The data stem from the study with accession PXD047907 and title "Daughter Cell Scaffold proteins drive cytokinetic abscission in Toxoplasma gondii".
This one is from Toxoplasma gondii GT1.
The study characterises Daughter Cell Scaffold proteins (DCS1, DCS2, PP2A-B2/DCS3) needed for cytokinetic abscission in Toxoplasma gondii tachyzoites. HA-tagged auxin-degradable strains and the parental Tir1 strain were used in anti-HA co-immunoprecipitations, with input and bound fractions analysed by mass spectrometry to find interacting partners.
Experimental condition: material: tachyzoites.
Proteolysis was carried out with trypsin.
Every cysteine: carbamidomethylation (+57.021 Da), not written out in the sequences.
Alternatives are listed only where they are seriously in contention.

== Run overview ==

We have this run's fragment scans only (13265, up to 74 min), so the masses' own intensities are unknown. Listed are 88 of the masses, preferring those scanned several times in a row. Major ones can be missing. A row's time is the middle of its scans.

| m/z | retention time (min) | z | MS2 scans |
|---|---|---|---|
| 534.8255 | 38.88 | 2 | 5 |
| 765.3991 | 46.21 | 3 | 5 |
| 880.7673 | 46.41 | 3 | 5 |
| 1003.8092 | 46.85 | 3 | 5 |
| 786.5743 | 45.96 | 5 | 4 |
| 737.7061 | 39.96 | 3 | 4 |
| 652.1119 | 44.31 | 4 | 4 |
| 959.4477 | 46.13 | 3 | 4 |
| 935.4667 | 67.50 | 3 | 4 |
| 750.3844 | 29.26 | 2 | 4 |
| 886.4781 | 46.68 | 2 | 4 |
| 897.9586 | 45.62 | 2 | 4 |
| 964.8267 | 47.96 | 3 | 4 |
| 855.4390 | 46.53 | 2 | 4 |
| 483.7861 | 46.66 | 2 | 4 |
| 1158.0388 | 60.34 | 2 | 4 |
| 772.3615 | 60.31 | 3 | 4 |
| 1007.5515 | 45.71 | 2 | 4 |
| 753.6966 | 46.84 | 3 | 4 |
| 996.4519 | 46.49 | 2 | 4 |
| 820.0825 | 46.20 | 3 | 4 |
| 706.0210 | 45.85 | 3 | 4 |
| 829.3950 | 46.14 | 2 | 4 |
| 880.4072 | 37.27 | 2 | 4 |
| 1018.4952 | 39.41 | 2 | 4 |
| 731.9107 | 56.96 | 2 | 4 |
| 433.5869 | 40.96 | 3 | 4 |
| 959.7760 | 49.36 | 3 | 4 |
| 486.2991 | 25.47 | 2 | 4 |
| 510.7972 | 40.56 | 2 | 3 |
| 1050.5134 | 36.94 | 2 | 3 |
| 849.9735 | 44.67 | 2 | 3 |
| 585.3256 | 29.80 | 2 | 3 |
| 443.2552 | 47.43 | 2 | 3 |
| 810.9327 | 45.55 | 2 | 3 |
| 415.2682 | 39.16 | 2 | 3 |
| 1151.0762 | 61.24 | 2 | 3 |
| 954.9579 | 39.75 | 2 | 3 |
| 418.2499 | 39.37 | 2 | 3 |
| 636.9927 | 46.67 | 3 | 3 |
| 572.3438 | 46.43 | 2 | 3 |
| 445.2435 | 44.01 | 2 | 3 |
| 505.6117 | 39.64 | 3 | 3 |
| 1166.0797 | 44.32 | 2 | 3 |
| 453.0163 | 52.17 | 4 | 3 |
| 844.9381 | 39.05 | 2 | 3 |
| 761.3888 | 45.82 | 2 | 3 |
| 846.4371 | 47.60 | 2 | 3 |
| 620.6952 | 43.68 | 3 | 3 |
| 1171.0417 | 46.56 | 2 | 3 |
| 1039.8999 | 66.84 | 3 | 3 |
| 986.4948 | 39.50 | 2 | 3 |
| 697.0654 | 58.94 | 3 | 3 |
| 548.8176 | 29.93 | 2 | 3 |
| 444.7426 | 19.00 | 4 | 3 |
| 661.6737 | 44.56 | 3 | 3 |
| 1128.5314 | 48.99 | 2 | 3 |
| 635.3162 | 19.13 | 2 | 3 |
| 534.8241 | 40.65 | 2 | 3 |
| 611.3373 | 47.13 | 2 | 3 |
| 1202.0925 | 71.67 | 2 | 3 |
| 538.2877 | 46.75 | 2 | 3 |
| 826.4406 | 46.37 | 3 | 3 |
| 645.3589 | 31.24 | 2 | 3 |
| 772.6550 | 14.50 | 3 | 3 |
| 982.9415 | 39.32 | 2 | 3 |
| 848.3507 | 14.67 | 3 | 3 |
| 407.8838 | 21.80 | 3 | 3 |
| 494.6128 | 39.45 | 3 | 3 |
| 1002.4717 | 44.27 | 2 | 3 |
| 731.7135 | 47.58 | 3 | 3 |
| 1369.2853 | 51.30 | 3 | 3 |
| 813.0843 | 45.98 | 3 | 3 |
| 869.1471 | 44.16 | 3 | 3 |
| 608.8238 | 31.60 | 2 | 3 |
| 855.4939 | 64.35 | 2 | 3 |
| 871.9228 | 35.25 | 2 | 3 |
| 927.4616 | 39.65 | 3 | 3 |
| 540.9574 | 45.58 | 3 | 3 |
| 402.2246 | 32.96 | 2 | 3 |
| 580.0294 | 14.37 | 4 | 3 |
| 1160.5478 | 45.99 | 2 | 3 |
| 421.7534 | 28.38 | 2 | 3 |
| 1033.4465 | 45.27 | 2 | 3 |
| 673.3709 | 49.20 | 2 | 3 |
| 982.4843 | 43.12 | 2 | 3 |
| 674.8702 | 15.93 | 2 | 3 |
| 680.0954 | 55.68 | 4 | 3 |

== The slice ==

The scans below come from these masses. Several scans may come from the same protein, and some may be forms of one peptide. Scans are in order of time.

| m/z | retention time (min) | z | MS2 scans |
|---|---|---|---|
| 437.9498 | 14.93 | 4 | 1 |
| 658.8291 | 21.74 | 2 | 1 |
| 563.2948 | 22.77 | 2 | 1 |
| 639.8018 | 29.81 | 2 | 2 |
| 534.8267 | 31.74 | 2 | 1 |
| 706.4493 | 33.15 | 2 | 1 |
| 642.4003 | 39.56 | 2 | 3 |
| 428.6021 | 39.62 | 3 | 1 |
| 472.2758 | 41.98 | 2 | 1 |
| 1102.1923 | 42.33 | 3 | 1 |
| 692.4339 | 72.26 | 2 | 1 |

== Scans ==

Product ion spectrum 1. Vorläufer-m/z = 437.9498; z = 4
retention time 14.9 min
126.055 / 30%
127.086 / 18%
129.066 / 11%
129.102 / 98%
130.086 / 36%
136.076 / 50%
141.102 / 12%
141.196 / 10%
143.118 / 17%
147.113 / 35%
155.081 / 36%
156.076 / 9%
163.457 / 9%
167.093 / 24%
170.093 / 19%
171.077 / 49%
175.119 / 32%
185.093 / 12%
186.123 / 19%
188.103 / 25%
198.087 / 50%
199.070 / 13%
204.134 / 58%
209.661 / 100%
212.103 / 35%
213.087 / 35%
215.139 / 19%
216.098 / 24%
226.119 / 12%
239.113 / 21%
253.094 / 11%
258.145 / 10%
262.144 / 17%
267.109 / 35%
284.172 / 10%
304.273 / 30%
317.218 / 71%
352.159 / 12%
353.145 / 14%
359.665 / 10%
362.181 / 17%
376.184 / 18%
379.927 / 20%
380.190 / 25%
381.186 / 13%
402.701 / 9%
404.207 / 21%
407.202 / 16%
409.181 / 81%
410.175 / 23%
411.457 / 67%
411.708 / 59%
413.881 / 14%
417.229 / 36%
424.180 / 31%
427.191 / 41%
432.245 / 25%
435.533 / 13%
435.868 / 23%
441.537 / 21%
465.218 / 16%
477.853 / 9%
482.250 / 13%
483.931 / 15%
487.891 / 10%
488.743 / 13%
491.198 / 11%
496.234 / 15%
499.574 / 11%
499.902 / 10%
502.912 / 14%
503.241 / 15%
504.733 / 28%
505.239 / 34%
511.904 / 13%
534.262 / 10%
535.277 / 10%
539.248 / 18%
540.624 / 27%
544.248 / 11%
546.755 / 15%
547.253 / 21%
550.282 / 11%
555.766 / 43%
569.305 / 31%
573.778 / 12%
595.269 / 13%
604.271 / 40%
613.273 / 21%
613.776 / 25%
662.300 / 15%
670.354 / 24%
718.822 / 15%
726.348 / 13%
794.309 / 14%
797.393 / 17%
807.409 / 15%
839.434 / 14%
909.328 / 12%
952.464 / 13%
Peptide call: QSPGGPDTSDHTHDLGK
Probability: 0.99
Protein: RNA recognition motif-containing protein (TGGT1_215400, A0A125YMD0)
Explained peaks: y1-H2O at 129.102 | y1-NH3 at 130.086 | y1 at 147.113 | y2-H2O at 186.123 | a2 at 188.103 | b2-H2O at 198.087 | b2-NH3 at 199.070 | y2 at 204.134 | PGG internal at 212.103 | b2 at 216.098 | y3 at 317.218 | b4-H2O at 352.159 | b4-NH3 at 353.145 | y7(2+) at 404.207 | y11(3+) at 409.181 | PGGPD internal at 424.180 | b5 at 427.191 | y4 at 432.245 | y12(3+) at 441.537 | DHTH internal at 491.198 | y9-H2O(2+) at 496.234 | y9(2+) at 505.239 | y15(3+) at 511.904 | y10-H2O(2+) at 546.755 | y10-NH3(2+) at 547.253 | y10(2+) at 555.766 | y5 at 569.305 | y11-H2O(2+) at 604.271 | y11(2+) at 613.273 | y11(2+) isotope at 613.776 | y6 at 670.354 | y14(2+) at 718.822 | y7 at 807.409

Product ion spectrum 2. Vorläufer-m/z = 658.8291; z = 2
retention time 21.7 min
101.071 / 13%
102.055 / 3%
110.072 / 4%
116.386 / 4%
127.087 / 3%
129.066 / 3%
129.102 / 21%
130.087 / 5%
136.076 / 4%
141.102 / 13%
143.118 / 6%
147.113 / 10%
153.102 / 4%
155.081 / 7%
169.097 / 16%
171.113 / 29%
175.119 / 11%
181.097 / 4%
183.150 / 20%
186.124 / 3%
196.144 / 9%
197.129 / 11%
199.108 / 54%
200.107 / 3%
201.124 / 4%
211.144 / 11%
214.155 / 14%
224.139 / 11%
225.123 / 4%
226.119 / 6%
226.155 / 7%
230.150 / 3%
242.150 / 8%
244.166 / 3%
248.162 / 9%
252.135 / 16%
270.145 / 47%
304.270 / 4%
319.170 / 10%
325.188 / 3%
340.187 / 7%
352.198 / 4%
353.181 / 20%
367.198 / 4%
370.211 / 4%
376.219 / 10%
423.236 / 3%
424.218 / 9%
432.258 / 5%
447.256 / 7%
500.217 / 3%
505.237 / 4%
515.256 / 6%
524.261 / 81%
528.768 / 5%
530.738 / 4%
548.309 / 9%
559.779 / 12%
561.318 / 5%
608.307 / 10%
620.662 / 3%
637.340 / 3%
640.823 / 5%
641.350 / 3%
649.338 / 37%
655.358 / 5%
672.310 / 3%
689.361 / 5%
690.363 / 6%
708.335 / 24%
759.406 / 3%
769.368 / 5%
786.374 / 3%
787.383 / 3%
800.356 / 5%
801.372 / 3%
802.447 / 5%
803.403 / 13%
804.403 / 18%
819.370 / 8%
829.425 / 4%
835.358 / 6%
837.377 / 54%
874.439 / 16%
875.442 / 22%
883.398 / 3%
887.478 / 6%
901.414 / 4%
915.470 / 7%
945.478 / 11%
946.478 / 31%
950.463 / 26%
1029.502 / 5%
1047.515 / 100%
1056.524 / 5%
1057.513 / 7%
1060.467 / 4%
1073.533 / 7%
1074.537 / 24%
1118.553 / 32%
Peptide call: TPAPIECTAGATK
Probability: 0.99
Protein: SAG-related sequence SRS34A (TGGT1_271050, A0A125YVU5)
Explained peaks: AG-CO internal at 101.071 | immonium E at 102.055 | AG internal at 129.066 | y1-H2O at 129.102 | y1-NH3 at 130.087 | PA-CO internal at 141.102 | y1 at 147.113 | PA internal at 169.097 | a2 at 171.113 | b2-H2O at 181.097 | PI-CO internal at 183.150 | b2 at 199.108 | PI internal at 211.144 | y2-H2O at 230.150 | a3 at 242.150 | y2 at 248.162 | b3-H2O at 252.135 | b3 at 270.145 | PIE internal at 340.187 | b4 at 367.198 | y4 at 376.219 | y5 at 447.256 | PIEC internal at 500.217 | y10-H2O(2+) at 515.256 | y10(2+) at 524.261 | y6 at 548.309 | y11(2+) at 559.779 | y12(2+) at 608.307 | y7 at 708.335 | y8-H2O at 819.370 | y8 at 837.377 | y9 at 950.463 | y10-H2O at 1029.502 | y10 at 1047.515 | y11 at 1118.553

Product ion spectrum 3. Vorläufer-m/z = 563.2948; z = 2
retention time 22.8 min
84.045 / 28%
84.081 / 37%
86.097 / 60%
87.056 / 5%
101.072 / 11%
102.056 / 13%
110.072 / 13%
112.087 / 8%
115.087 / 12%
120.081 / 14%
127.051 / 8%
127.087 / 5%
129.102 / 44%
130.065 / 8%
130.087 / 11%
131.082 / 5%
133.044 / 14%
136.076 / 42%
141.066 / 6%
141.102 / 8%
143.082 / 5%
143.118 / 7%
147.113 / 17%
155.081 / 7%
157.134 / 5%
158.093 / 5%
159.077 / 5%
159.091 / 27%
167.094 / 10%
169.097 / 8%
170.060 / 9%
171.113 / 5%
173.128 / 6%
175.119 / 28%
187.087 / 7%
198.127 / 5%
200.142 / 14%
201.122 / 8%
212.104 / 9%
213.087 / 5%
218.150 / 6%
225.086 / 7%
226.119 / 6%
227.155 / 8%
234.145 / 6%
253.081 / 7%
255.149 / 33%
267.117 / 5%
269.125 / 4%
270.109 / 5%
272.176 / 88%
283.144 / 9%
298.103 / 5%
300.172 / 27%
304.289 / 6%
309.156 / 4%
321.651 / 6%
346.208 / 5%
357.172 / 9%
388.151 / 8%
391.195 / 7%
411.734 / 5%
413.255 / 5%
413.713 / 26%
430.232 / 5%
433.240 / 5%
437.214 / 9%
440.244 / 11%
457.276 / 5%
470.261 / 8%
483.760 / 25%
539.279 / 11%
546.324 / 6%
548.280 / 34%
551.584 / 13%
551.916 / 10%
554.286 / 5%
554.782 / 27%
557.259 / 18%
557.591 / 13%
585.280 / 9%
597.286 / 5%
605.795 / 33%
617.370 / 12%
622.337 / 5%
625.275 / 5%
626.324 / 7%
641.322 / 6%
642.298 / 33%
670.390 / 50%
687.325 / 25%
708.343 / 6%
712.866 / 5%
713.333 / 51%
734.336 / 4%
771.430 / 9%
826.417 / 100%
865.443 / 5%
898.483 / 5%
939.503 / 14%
Peptide call: unknown

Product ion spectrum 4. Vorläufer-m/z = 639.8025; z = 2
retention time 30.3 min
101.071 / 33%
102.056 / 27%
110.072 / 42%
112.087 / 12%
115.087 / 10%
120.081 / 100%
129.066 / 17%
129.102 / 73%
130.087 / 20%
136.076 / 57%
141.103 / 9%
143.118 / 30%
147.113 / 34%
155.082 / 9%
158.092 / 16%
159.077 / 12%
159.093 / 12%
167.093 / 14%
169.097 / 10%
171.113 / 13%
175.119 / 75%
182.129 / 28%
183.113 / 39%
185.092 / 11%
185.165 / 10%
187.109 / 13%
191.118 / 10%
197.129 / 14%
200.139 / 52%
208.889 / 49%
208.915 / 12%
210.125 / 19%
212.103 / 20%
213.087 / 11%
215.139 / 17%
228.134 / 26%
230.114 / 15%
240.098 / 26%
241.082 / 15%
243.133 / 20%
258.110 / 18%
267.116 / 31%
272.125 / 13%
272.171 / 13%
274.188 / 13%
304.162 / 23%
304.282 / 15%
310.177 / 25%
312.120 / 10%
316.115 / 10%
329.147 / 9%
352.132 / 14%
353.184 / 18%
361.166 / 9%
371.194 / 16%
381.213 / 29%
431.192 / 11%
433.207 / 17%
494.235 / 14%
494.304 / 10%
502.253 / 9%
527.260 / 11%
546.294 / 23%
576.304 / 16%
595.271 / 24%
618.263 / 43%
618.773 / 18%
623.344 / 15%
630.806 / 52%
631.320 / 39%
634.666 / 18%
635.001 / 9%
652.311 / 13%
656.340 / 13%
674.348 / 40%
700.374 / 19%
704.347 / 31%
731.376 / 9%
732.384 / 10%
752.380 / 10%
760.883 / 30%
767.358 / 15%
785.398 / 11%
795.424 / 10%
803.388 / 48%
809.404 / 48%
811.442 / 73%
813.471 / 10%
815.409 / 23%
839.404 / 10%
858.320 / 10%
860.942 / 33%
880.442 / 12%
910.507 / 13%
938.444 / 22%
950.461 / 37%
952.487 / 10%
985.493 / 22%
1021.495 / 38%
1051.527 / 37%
Peptide call: QEAFEQLEER
Probability: 0.99
Protein: Putative SWI2/SNF2 Brahma (TGGT1_320300, S7UK27)
Explained peaks: a1 at 101.071 | immonium E at 102.056 | immonium R-NH3 at 112.087 | immonium F at 120.081 | y1-NH3 at 158.092 | y1 at 175.119 | a2 at 230.114 | b2-H2O at 240.098 | b2-NH3 at 241.082 | b2 at 258.110 | y2 at 304.162 | b3-NH3 at 312.120 | b3 at 329.147 | EQL-H2O internal at 353.184 | EQL internal at 371.194 | y3 at 433.207 | y8-H2O(2+) at 502.253 | y4 at 546.294 | precursor-H2O(2+) at 630.806 | y5-H2O at 656.340 | y5 at 674.348 | y6 at 803.388 | y7 at 950.461 | y8 at 1021.495

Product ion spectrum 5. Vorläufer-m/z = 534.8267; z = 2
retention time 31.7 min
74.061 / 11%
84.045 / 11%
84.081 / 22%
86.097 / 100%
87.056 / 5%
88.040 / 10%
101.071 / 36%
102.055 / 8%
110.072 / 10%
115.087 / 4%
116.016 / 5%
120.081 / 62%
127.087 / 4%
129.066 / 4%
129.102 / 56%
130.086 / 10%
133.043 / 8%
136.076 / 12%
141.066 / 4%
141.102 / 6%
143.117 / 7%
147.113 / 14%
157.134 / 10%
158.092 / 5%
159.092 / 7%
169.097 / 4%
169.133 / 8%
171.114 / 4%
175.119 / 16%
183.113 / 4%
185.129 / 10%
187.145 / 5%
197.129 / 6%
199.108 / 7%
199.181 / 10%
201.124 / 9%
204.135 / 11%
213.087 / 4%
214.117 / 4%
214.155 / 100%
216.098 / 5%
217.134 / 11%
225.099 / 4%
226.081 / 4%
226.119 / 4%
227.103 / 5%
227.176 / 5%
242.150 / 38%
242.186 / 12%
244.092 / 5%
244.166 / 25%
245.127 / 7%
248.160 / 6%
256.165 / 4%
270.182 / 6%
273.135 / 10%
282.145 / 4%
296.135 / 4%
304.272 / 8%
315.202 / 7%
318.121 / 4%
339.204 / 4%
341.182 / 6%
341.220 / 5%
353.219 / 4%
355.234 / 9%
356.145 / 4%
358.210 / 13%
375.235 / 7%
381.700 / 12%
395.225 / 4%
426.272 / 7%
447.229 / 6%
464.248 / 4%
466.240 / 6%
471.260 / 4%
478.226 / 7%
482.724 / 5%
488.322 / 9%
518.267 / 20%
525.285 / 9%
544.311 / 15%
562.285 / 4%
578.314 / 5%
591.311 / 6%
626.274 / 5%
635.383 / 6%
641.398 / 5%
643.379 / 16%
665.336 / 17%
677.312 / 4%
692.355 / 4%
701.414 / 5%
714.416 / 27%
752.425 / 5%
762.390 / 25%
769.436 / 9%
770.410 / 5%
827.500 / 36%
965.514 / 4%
Peptide call: no reliable match

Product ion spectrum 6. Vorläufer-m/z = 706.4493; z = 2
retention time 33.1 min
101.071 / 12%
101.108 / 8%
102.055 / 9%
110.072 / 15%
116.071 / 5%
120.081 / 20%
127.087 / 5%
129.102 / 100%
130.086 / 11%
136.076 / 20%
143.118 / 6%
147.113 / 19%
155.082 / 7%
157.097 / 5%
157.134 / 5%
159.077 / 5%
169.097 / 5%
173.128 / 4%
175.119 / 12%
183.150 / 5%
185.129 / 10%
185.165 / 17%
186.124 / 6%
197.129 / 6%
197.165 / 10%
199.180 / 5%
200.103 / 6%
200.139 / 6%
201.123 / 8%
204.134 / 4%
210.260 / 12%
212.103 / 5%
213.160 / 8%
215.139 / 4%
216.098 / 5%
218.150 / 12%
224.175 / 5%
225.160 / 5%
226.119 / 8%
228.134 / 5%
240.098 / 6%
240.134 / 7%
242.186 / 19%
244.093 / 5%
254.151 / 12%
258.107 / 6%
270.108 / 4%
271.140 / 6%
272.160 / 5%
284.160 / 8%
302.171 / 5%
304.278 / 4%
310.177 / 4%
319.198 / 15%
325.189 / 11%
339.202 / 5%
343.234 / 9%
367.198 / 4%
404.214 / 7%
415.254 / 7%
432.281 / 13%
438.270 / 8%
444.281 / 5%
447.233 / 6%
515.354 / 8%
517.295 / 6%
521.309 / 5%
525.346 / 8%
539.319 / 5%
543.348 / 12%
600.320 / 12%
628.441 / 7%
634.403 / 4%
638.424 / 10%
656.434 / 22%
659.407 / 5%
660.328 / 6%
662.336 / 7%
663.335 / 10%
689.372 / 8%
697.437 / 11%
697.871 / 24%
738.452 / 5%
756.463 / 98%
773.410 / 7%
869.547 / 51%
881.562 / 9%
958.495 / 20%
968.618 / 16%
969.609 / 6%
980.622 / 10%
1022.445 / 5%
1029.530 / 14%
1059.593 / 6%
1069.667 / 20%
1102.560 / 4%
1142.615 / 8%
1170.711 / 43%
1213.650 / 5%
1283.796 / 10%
Peptide call: KLTTVLPGAVLTAK
Probability: 0.99
Protein: SAG-related sequence SRS34A (TGGT1_271050, A0A125YVU5)
Explained peaks: a1 at 101.108 | PG-CO internal at 127.087 | y1-H2O at 129.102 | y1-NH3 at 130.086 | y1 at 147.113 | PG internal at 155.082 | VL-CO internal at 185.165 | LT-H2O internal at 197.129 | y2-H2O at 200.139 | y2-NH3 at 201.123 | VL internal at 213.160 | LT internal at 215.139 | y2 at 218.150 | b2-H2O at 224.175 | b2-NH3 at 225.160 | PGA internal at 226.119 | GAV internal at 228.134 | b2 at 242.186 | y3-NH3 at 302.171 | y3 at 319.198 | PGAV internal at 325.189 | LPGA internal at 339.202 | b3 at 343.234 | y4-NH3 at 415.254 | y4 at 432.281 | PGAVL internal at 438.270 | b4 at 444.281 | a5 at 515.354 | b5-H2O at 525.346 | PGAVLT internal at 539.319 | b5 at 543.348 | a6 at 628.441 | b6-H2O at 638.424 | b6 at 656.434 | y7 at 659.407 | precursor-H2O(2+) at 697.437 | y8-H2O at 738.452 | y8 at 756.463 | y9 at 869.547 | y10 at 968.618 | b10 at 980.622 | y11 at 1069.667 | y12 at 1170.711 | y13 at 1283.796

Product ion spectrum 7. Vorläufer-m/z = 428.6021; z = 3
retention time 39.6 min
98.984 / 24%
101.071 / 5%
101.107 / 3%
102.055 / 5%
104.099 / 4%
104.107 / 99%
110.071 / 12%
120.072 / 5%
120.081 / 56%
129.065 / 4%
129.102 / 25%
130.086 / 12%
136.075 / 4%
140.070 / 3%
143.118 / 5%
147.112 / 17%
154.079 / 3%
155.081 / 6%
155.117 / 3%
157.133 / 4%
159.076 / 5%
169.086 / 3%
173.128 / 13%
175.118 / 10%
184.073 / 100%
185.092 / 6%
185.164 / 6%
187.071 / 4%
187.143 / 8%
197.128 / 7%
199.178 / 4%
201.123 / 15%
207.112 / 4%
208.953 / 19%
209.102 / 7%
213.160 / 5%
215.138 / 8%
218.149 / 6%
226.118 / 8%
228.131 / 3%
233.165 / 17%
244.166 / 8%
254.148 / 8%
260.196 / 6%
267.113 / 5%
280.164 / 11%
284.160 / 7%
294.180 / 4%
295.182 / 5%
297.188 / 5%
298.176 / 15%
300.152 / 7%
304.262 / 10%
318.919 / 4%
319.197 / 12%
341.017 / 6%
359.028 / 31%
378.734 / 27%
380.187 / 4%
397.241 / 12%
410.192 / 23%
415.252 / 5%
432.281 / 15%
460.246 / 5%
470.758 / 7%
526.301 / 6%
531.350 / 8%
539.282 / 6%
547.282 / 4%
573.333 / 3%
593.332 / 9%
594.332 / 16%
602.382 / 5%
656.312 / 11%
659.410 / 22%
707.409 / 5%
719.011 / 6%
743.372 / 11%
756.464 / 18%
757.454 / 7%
Relative to scan 6, this peptide measures about 128.10 Da lighter. The peaks in common include that scan's y1, y2, y3, y4, y7 and y8. Moved by the same mass: scan 6's b3 to 215.138 (b2 here), b5 to 415.252 (b4 here).
Peptide call: LTTVLPGAVLTAK
Probability: 0.99
Protein: SAG-related sequence SRS34A (TGGT1_271050, A0A125YVU5)
Explained peaks: immonium K at 101.107 | y1-H2O at 129.102 | y1-NH3 at 130.086 | y1 at 147.112 | a2 at 187.143 | b2-H2O at 197.128 | y2-NH3 at 201.123 | b2 at 215.138 | y2 at 218.149 | PGA internal at 226.118 | GAV internal at 228.131 | b3-H2O at 298.176 | y3 at 319.197 | y8(2+) at 378.734 | b4-H2O at 397.241 | b4 at 415.252 | y4 at 432.281 | y5 at 531.350 | y6 at 602.382 | y7 at 659.410 | y8 at 756.464

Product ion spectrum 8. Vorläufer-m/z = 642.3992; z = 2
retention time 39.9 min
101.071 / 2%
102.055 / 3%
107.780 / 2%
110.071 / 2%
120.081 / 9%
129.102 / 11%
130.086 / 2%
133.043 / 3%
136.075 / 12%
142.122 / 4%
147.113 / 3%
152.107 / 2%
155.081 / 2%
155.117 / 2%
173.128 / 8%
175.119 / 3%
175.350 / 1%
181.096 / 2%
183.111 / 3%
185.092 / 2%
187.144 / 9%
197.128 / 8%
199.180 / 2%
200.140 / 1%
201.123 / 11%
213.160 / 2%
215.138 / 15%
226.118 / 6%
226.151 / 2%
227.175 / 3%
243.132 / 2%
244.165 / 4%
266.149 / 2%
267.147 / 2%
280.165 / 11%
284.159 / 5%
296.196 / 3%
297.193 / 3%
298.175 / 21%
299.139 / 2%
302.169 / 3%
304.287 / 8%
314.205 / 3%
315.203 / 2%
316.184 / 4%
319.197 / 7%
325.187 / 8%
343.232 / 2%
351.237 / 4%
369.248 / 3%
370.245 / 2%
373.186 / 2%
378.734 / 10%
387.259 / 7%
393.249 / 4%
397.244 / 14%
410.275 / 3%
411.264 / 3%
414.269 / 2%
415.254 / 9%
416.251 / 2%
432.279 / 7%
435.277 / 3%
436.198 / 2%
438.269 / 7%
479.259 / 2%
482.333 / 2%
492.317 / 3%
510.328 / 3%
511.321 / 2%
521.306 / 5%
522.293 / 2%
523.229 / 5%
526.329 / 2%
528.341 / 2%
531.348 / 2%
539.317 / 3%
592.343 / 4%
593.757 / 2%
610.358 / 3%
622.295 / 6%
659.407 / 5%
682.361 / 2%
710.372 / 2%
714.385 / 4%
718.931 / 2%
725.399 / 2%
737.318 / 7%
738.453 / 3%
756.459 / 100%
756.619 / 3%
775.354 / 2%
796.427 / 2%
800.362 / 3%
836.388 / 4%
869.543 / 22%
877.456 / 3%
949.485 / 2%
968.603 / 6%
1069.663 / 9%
Same neutral mass as scan 7, at another charge and at about the same time. Shared peaks include scan 7's b4, y1, y3, y4, y5, y7, y8 and y8(2+).
Peptide call: LTTVLPGAVLTAK
Probability: 0.99
Protein: SAG-related sequence SRS34A (TGGT1_271050, A0A125YVU5)
Explained peaks: y1-H2O at 129.102 | y1-NH3 at 130.086 | y1 at 147.113 | PG internal at 155.081 | a2 at 187.144 | b2-H2O at 197.128 | y2-H2O at 200.140 | y2-NH3 at 201.123 | VL internal at 213.160 | b2 at 215.138 | PGA internal at 226.118 | TVL-H2O internal at 296.196 | b3-H2O at 298.175 | y3-NH3 at 302.169 | TVL internal at 314.205 | b3 at 316.184 | y3 at 319.197 | PGAV internal at 325.187 | y8(2+) at 378.734 | a4 at 387.259 | b4-H2O at 397.244 | y4-H2O at 414.269 | b4 at 415.254 | y4 at 432.279 | y9(2+) at 435.277 | PGAVL internal at 438.269 | b5-H2O at 510.328 | y11-H2O(2+) at 526.329 | b5 at 528.341 | y5 at 531.348 | PGAVLT internal at 539.317 | y7 at 659.407 | y8-H2O at 738.453 | y8 at 756.459 | y9 at 869.543 | y10 at 968.603 | y11 at 1069.663

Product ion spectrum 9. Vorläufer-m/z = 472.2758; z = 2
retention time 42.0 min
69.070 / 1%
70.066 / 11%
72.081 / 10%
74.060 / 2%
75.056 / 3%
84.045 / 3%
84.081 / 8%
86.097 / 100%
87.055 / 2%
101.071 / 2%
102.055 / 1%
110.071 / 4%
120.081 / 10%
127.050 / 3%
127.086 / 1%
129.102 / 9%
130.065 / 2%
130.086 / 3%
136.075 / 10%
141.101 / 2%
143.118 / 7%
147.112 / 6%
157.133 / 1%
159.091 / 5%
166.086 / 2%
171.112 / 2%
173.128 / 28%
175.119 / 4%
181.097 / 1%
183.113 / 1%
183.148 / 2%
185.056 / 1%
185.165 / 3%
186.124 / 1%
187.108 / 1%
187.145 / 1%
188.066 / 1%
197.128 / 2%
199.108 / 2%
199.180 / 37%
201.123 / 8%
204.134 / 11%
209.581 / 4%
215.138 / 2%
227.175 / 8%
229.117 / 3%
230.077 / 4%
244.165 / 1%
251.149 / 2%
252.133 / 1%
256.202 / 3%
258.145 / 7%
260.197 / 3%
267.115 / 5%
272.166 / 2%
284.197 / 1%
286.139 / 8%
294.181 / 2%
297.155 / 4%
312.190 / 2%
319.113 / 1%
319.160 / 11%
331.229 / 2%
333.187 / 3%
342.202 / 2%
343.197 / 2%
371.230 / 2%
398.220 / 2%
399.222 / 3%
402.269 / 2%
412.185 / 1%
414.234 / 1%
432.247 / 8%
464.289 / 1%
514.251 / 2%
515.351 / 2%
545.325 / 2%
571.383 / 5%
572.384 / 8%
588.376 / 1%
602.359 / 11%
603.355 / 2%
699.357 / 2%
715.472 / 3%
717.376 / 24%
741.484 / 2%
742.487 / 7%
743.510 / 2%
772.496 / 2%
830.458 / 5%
Peptide call: LLDGLLDGK
Probability: 0.99
Protein: Putative SWI2/SNF2 Brahma (TGGT1_320300, S7UK27)
Explained peaks: immonium K-NH3 at 84.081 | immonium L/I at 86.097 | y1-H2O at 129.102 | y1-NH3 at 130.086 | GL-CO internal at 143.118 | y1 at 147.112 | GL internal at 171.112 | y2-H2O at 186.124 | y2-NH3 at 187.108 | a2 at 199.180 | LD-CO internal at 201.123 | y2 at 204.134 | b2 at 227.175 | LD internal at 229.117 | GLL internal at 284.197 | LDG internal at 286.139 | y3 at 319.160 | b3 at 342.202 | a4 at 371.230 | b4 at 399.222 | y4-H2O at 414.234 | y4 at 432.247 | y5 at 545.325 | y7 at 717.376 | y8 at 830.458

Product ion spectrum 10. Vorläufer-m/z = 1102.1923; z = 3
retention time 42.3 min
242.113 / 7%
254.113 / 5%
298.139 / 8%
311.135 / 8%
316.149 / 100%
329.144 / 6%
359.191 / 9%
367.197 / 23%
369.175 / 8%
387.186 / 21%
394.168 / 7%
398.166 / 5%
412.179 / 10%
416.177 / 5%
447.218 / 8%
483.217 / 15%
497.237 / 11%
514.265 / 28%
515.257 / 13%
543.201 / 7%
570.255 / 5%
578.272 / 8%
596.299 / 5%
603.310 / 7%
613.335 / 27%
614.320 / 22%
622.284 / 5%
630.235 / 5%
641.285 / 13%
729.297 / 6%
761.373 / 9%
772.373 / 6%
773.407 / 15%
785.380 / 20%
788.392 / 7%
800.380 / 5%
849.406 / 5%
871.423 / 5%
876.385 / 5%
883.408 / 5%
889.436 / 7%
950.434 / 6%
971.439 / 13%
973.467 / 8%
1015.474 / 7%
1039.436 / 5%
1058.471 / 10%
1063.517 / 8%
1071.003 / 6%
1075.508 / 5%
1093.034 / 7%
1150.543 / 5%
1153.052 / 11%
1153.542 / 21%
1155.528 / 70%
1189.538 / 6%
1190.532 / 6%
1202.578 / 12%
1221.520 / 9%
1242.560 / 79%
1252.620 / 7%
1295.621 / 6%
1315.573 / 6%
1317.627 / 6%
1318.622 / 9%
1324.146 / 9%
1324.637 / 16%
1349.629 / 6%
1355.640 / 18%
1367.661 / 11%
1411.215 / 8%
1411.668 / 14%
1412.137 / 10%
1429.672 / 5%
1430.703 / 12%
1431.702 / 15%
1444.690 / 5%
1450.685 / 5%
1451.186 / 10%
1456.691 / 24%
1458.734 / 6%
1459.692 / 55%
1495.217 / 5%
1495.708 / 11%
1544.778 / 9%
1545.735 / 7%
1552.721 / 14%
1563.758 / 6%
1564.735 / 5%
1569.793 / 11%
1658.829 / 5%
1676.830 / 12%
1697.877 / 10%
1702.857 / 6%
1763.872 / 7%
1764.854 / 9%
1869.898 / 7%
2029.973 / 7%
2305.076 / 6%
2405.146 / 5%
Peptide call: TVDAPSSGSVVFQCGDKLTISPSGEGDVFYGK
Probability: 0.99
Protein: SAG-related sequence SRS34A (TGGT1_271050, A0A125YVU5)
Explained peaks: PSG internal at 242.113 | b3-H2O at 298.139 | b3 at 316.149 | PSSG internal at 329.144 | a4 at 359.191 | y3 at 367.197 | b4-H2O at 369.175 | b4 at 387.186 | PSSGS internal at 416.177 | y4-NH3 at 497.237 | y4 at 514.265 | PSGEGD internal at 543.201 | y11(2+) at 578.272 | y5-NH3 at 596.299 | y5 at 613.335 | y7 at 785.380 | b10-H2O at 883.408 | y9 at 971.439 | y19(2+) at 1015.474 | y10 at 1058.471 | y20-NH3(2+) at 1071.003 | b21(2+) at 1075.508 | y21(2+) at 1153.052 | y11 at 1155.528 | y22(2+) at 1202.578 | y12 at 1242.560 | y24(2+) at 1295.621 | y25(2+) at 1324.146 | y25(2+) isotope at 1324.637 | y13 at 1355.640 | y26(2+) at 1367.661 | y28-H2O(2+) at 1450.685 | y28-NH3(2+) at 1451.186 | y14 at 1456.691 | y28(2+) at 1459.692 | y29(2+) at 1495.217 | y29(2+) isotope at 1495.708 | y30(2+) at 1552.721 | y15 at 1569.793 | y16 at 1697.877 | y18 at 1869.898 | y19 at 2029.973 | y21 at 2305.076

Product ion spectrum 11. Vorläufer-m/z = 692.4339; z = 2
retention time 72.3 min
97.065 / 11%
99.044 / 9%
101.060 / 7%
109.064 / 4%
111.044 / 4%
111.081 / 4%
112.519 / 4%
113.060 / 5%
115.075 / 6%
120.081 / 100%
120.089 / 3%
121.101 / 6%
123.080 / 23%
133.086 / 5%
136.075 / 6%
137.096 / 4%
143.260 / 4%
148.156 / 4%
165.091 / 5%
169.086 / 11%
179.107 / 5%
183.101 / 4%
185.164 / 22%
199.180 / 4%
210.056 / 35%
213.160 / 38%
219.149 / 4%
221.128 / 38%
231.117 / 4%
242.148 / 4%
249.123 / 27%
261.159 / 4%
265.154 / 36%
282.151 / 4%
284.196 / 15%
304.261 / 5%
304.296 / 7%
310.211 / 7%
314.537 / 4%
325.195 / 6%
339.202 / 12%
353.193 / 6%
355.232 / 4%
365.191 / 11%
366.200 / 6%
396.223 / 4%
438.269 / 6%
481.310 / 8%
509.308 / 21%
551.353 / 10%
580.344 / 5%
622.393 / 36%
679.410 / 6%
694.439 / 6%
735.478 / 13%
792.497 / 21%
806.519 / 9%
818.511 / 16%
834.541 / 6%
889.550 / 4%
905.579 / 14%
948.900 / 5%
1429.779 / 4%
Peptide call: VLAPGLAGLLITFV
Probability: 0.99
Protein: SAG-related sequence SRS34A (TGGT1_271050, A0A125YVU5)
Explained peaks: immonium F at 120.081 | a2 at 185.164 | b2 at 213.160 | TF-CO internal at 221.128 | GLA internal at 242.148 | TF internal at 249.123 | y2 at 265.154 | b3 at 284.196 | LAPG internal at 339.202 | LAGL internal at 355.232 | y3 at 366.200 | PGLAG internal at 396.223 | b5 at 438.269 | PGLAGL internal at 509.308 | b6 at 551.353 | b7 at 622.393 | b8 at 679.410 | b9 at 792.497 | b10 at 905.579

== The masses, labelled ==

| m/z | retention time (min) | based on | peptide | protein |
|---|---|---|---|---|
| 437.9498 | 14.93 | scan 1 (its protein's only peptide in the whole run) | QSPGGPDTSDHTHDLGK | RNA recognition motif-containing protein (A0A125YMD0) (rests on one peptide) |
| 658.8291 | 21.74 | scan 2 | TPAPIECTAGATK | SAG-related sequence SRS34A (A0A125YVU5) |
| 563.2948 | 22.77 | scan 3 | unassigned | - |
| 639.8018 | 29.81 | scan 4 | QEAFEQLEER | Putative SWI2/SNF2 Brahma (S7UK27) |
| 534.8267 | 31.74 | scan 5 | unassigned | - |
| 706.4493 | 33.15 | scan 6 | KLTTVLPGAVLTAK | SAG-related sequence SRS34A (A0A125YVU5) |
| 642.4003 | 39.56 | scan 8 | LTTVLPGAVLTAK | SAG-related sequence SRS34A (A0A125YVU5) |
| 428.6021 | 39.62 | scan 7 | LTTVLPGAVLTAK | SAG-related sequence SRS34A (A0A125YVU5) |
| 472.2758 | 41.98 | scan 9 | LLDGLLDGK | Putative SWI2/SNF2 Brahma (S7UK27) |
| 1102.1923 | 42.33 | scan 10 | TVDAPSSGSVVFQCGDKLTISPSGEGDVFYGK | SAG-related sequence SRS34A (A0A125YVU5) |
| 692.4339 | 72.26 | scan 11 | VLAPGLAGLLITFV | SAG-related sequence SRS34A (A0A125YVU5) |

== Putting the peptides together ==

- Scans 2, 6, 7, 8, 10 and 11: 5 peptides of SAG-related sequence SRS34A (TGGT1_271050, A0A125YVU5). These scans cover residues 31-75, 82-95 and 173-186 of its 186 residues.
- Scans 4 and 9: 2 peptides of Putative SWI2/SNF2 Brahma (TGGT1_320300, S7UK27). These scans cover residues 219-228 and 231-239 of its 1628 residues.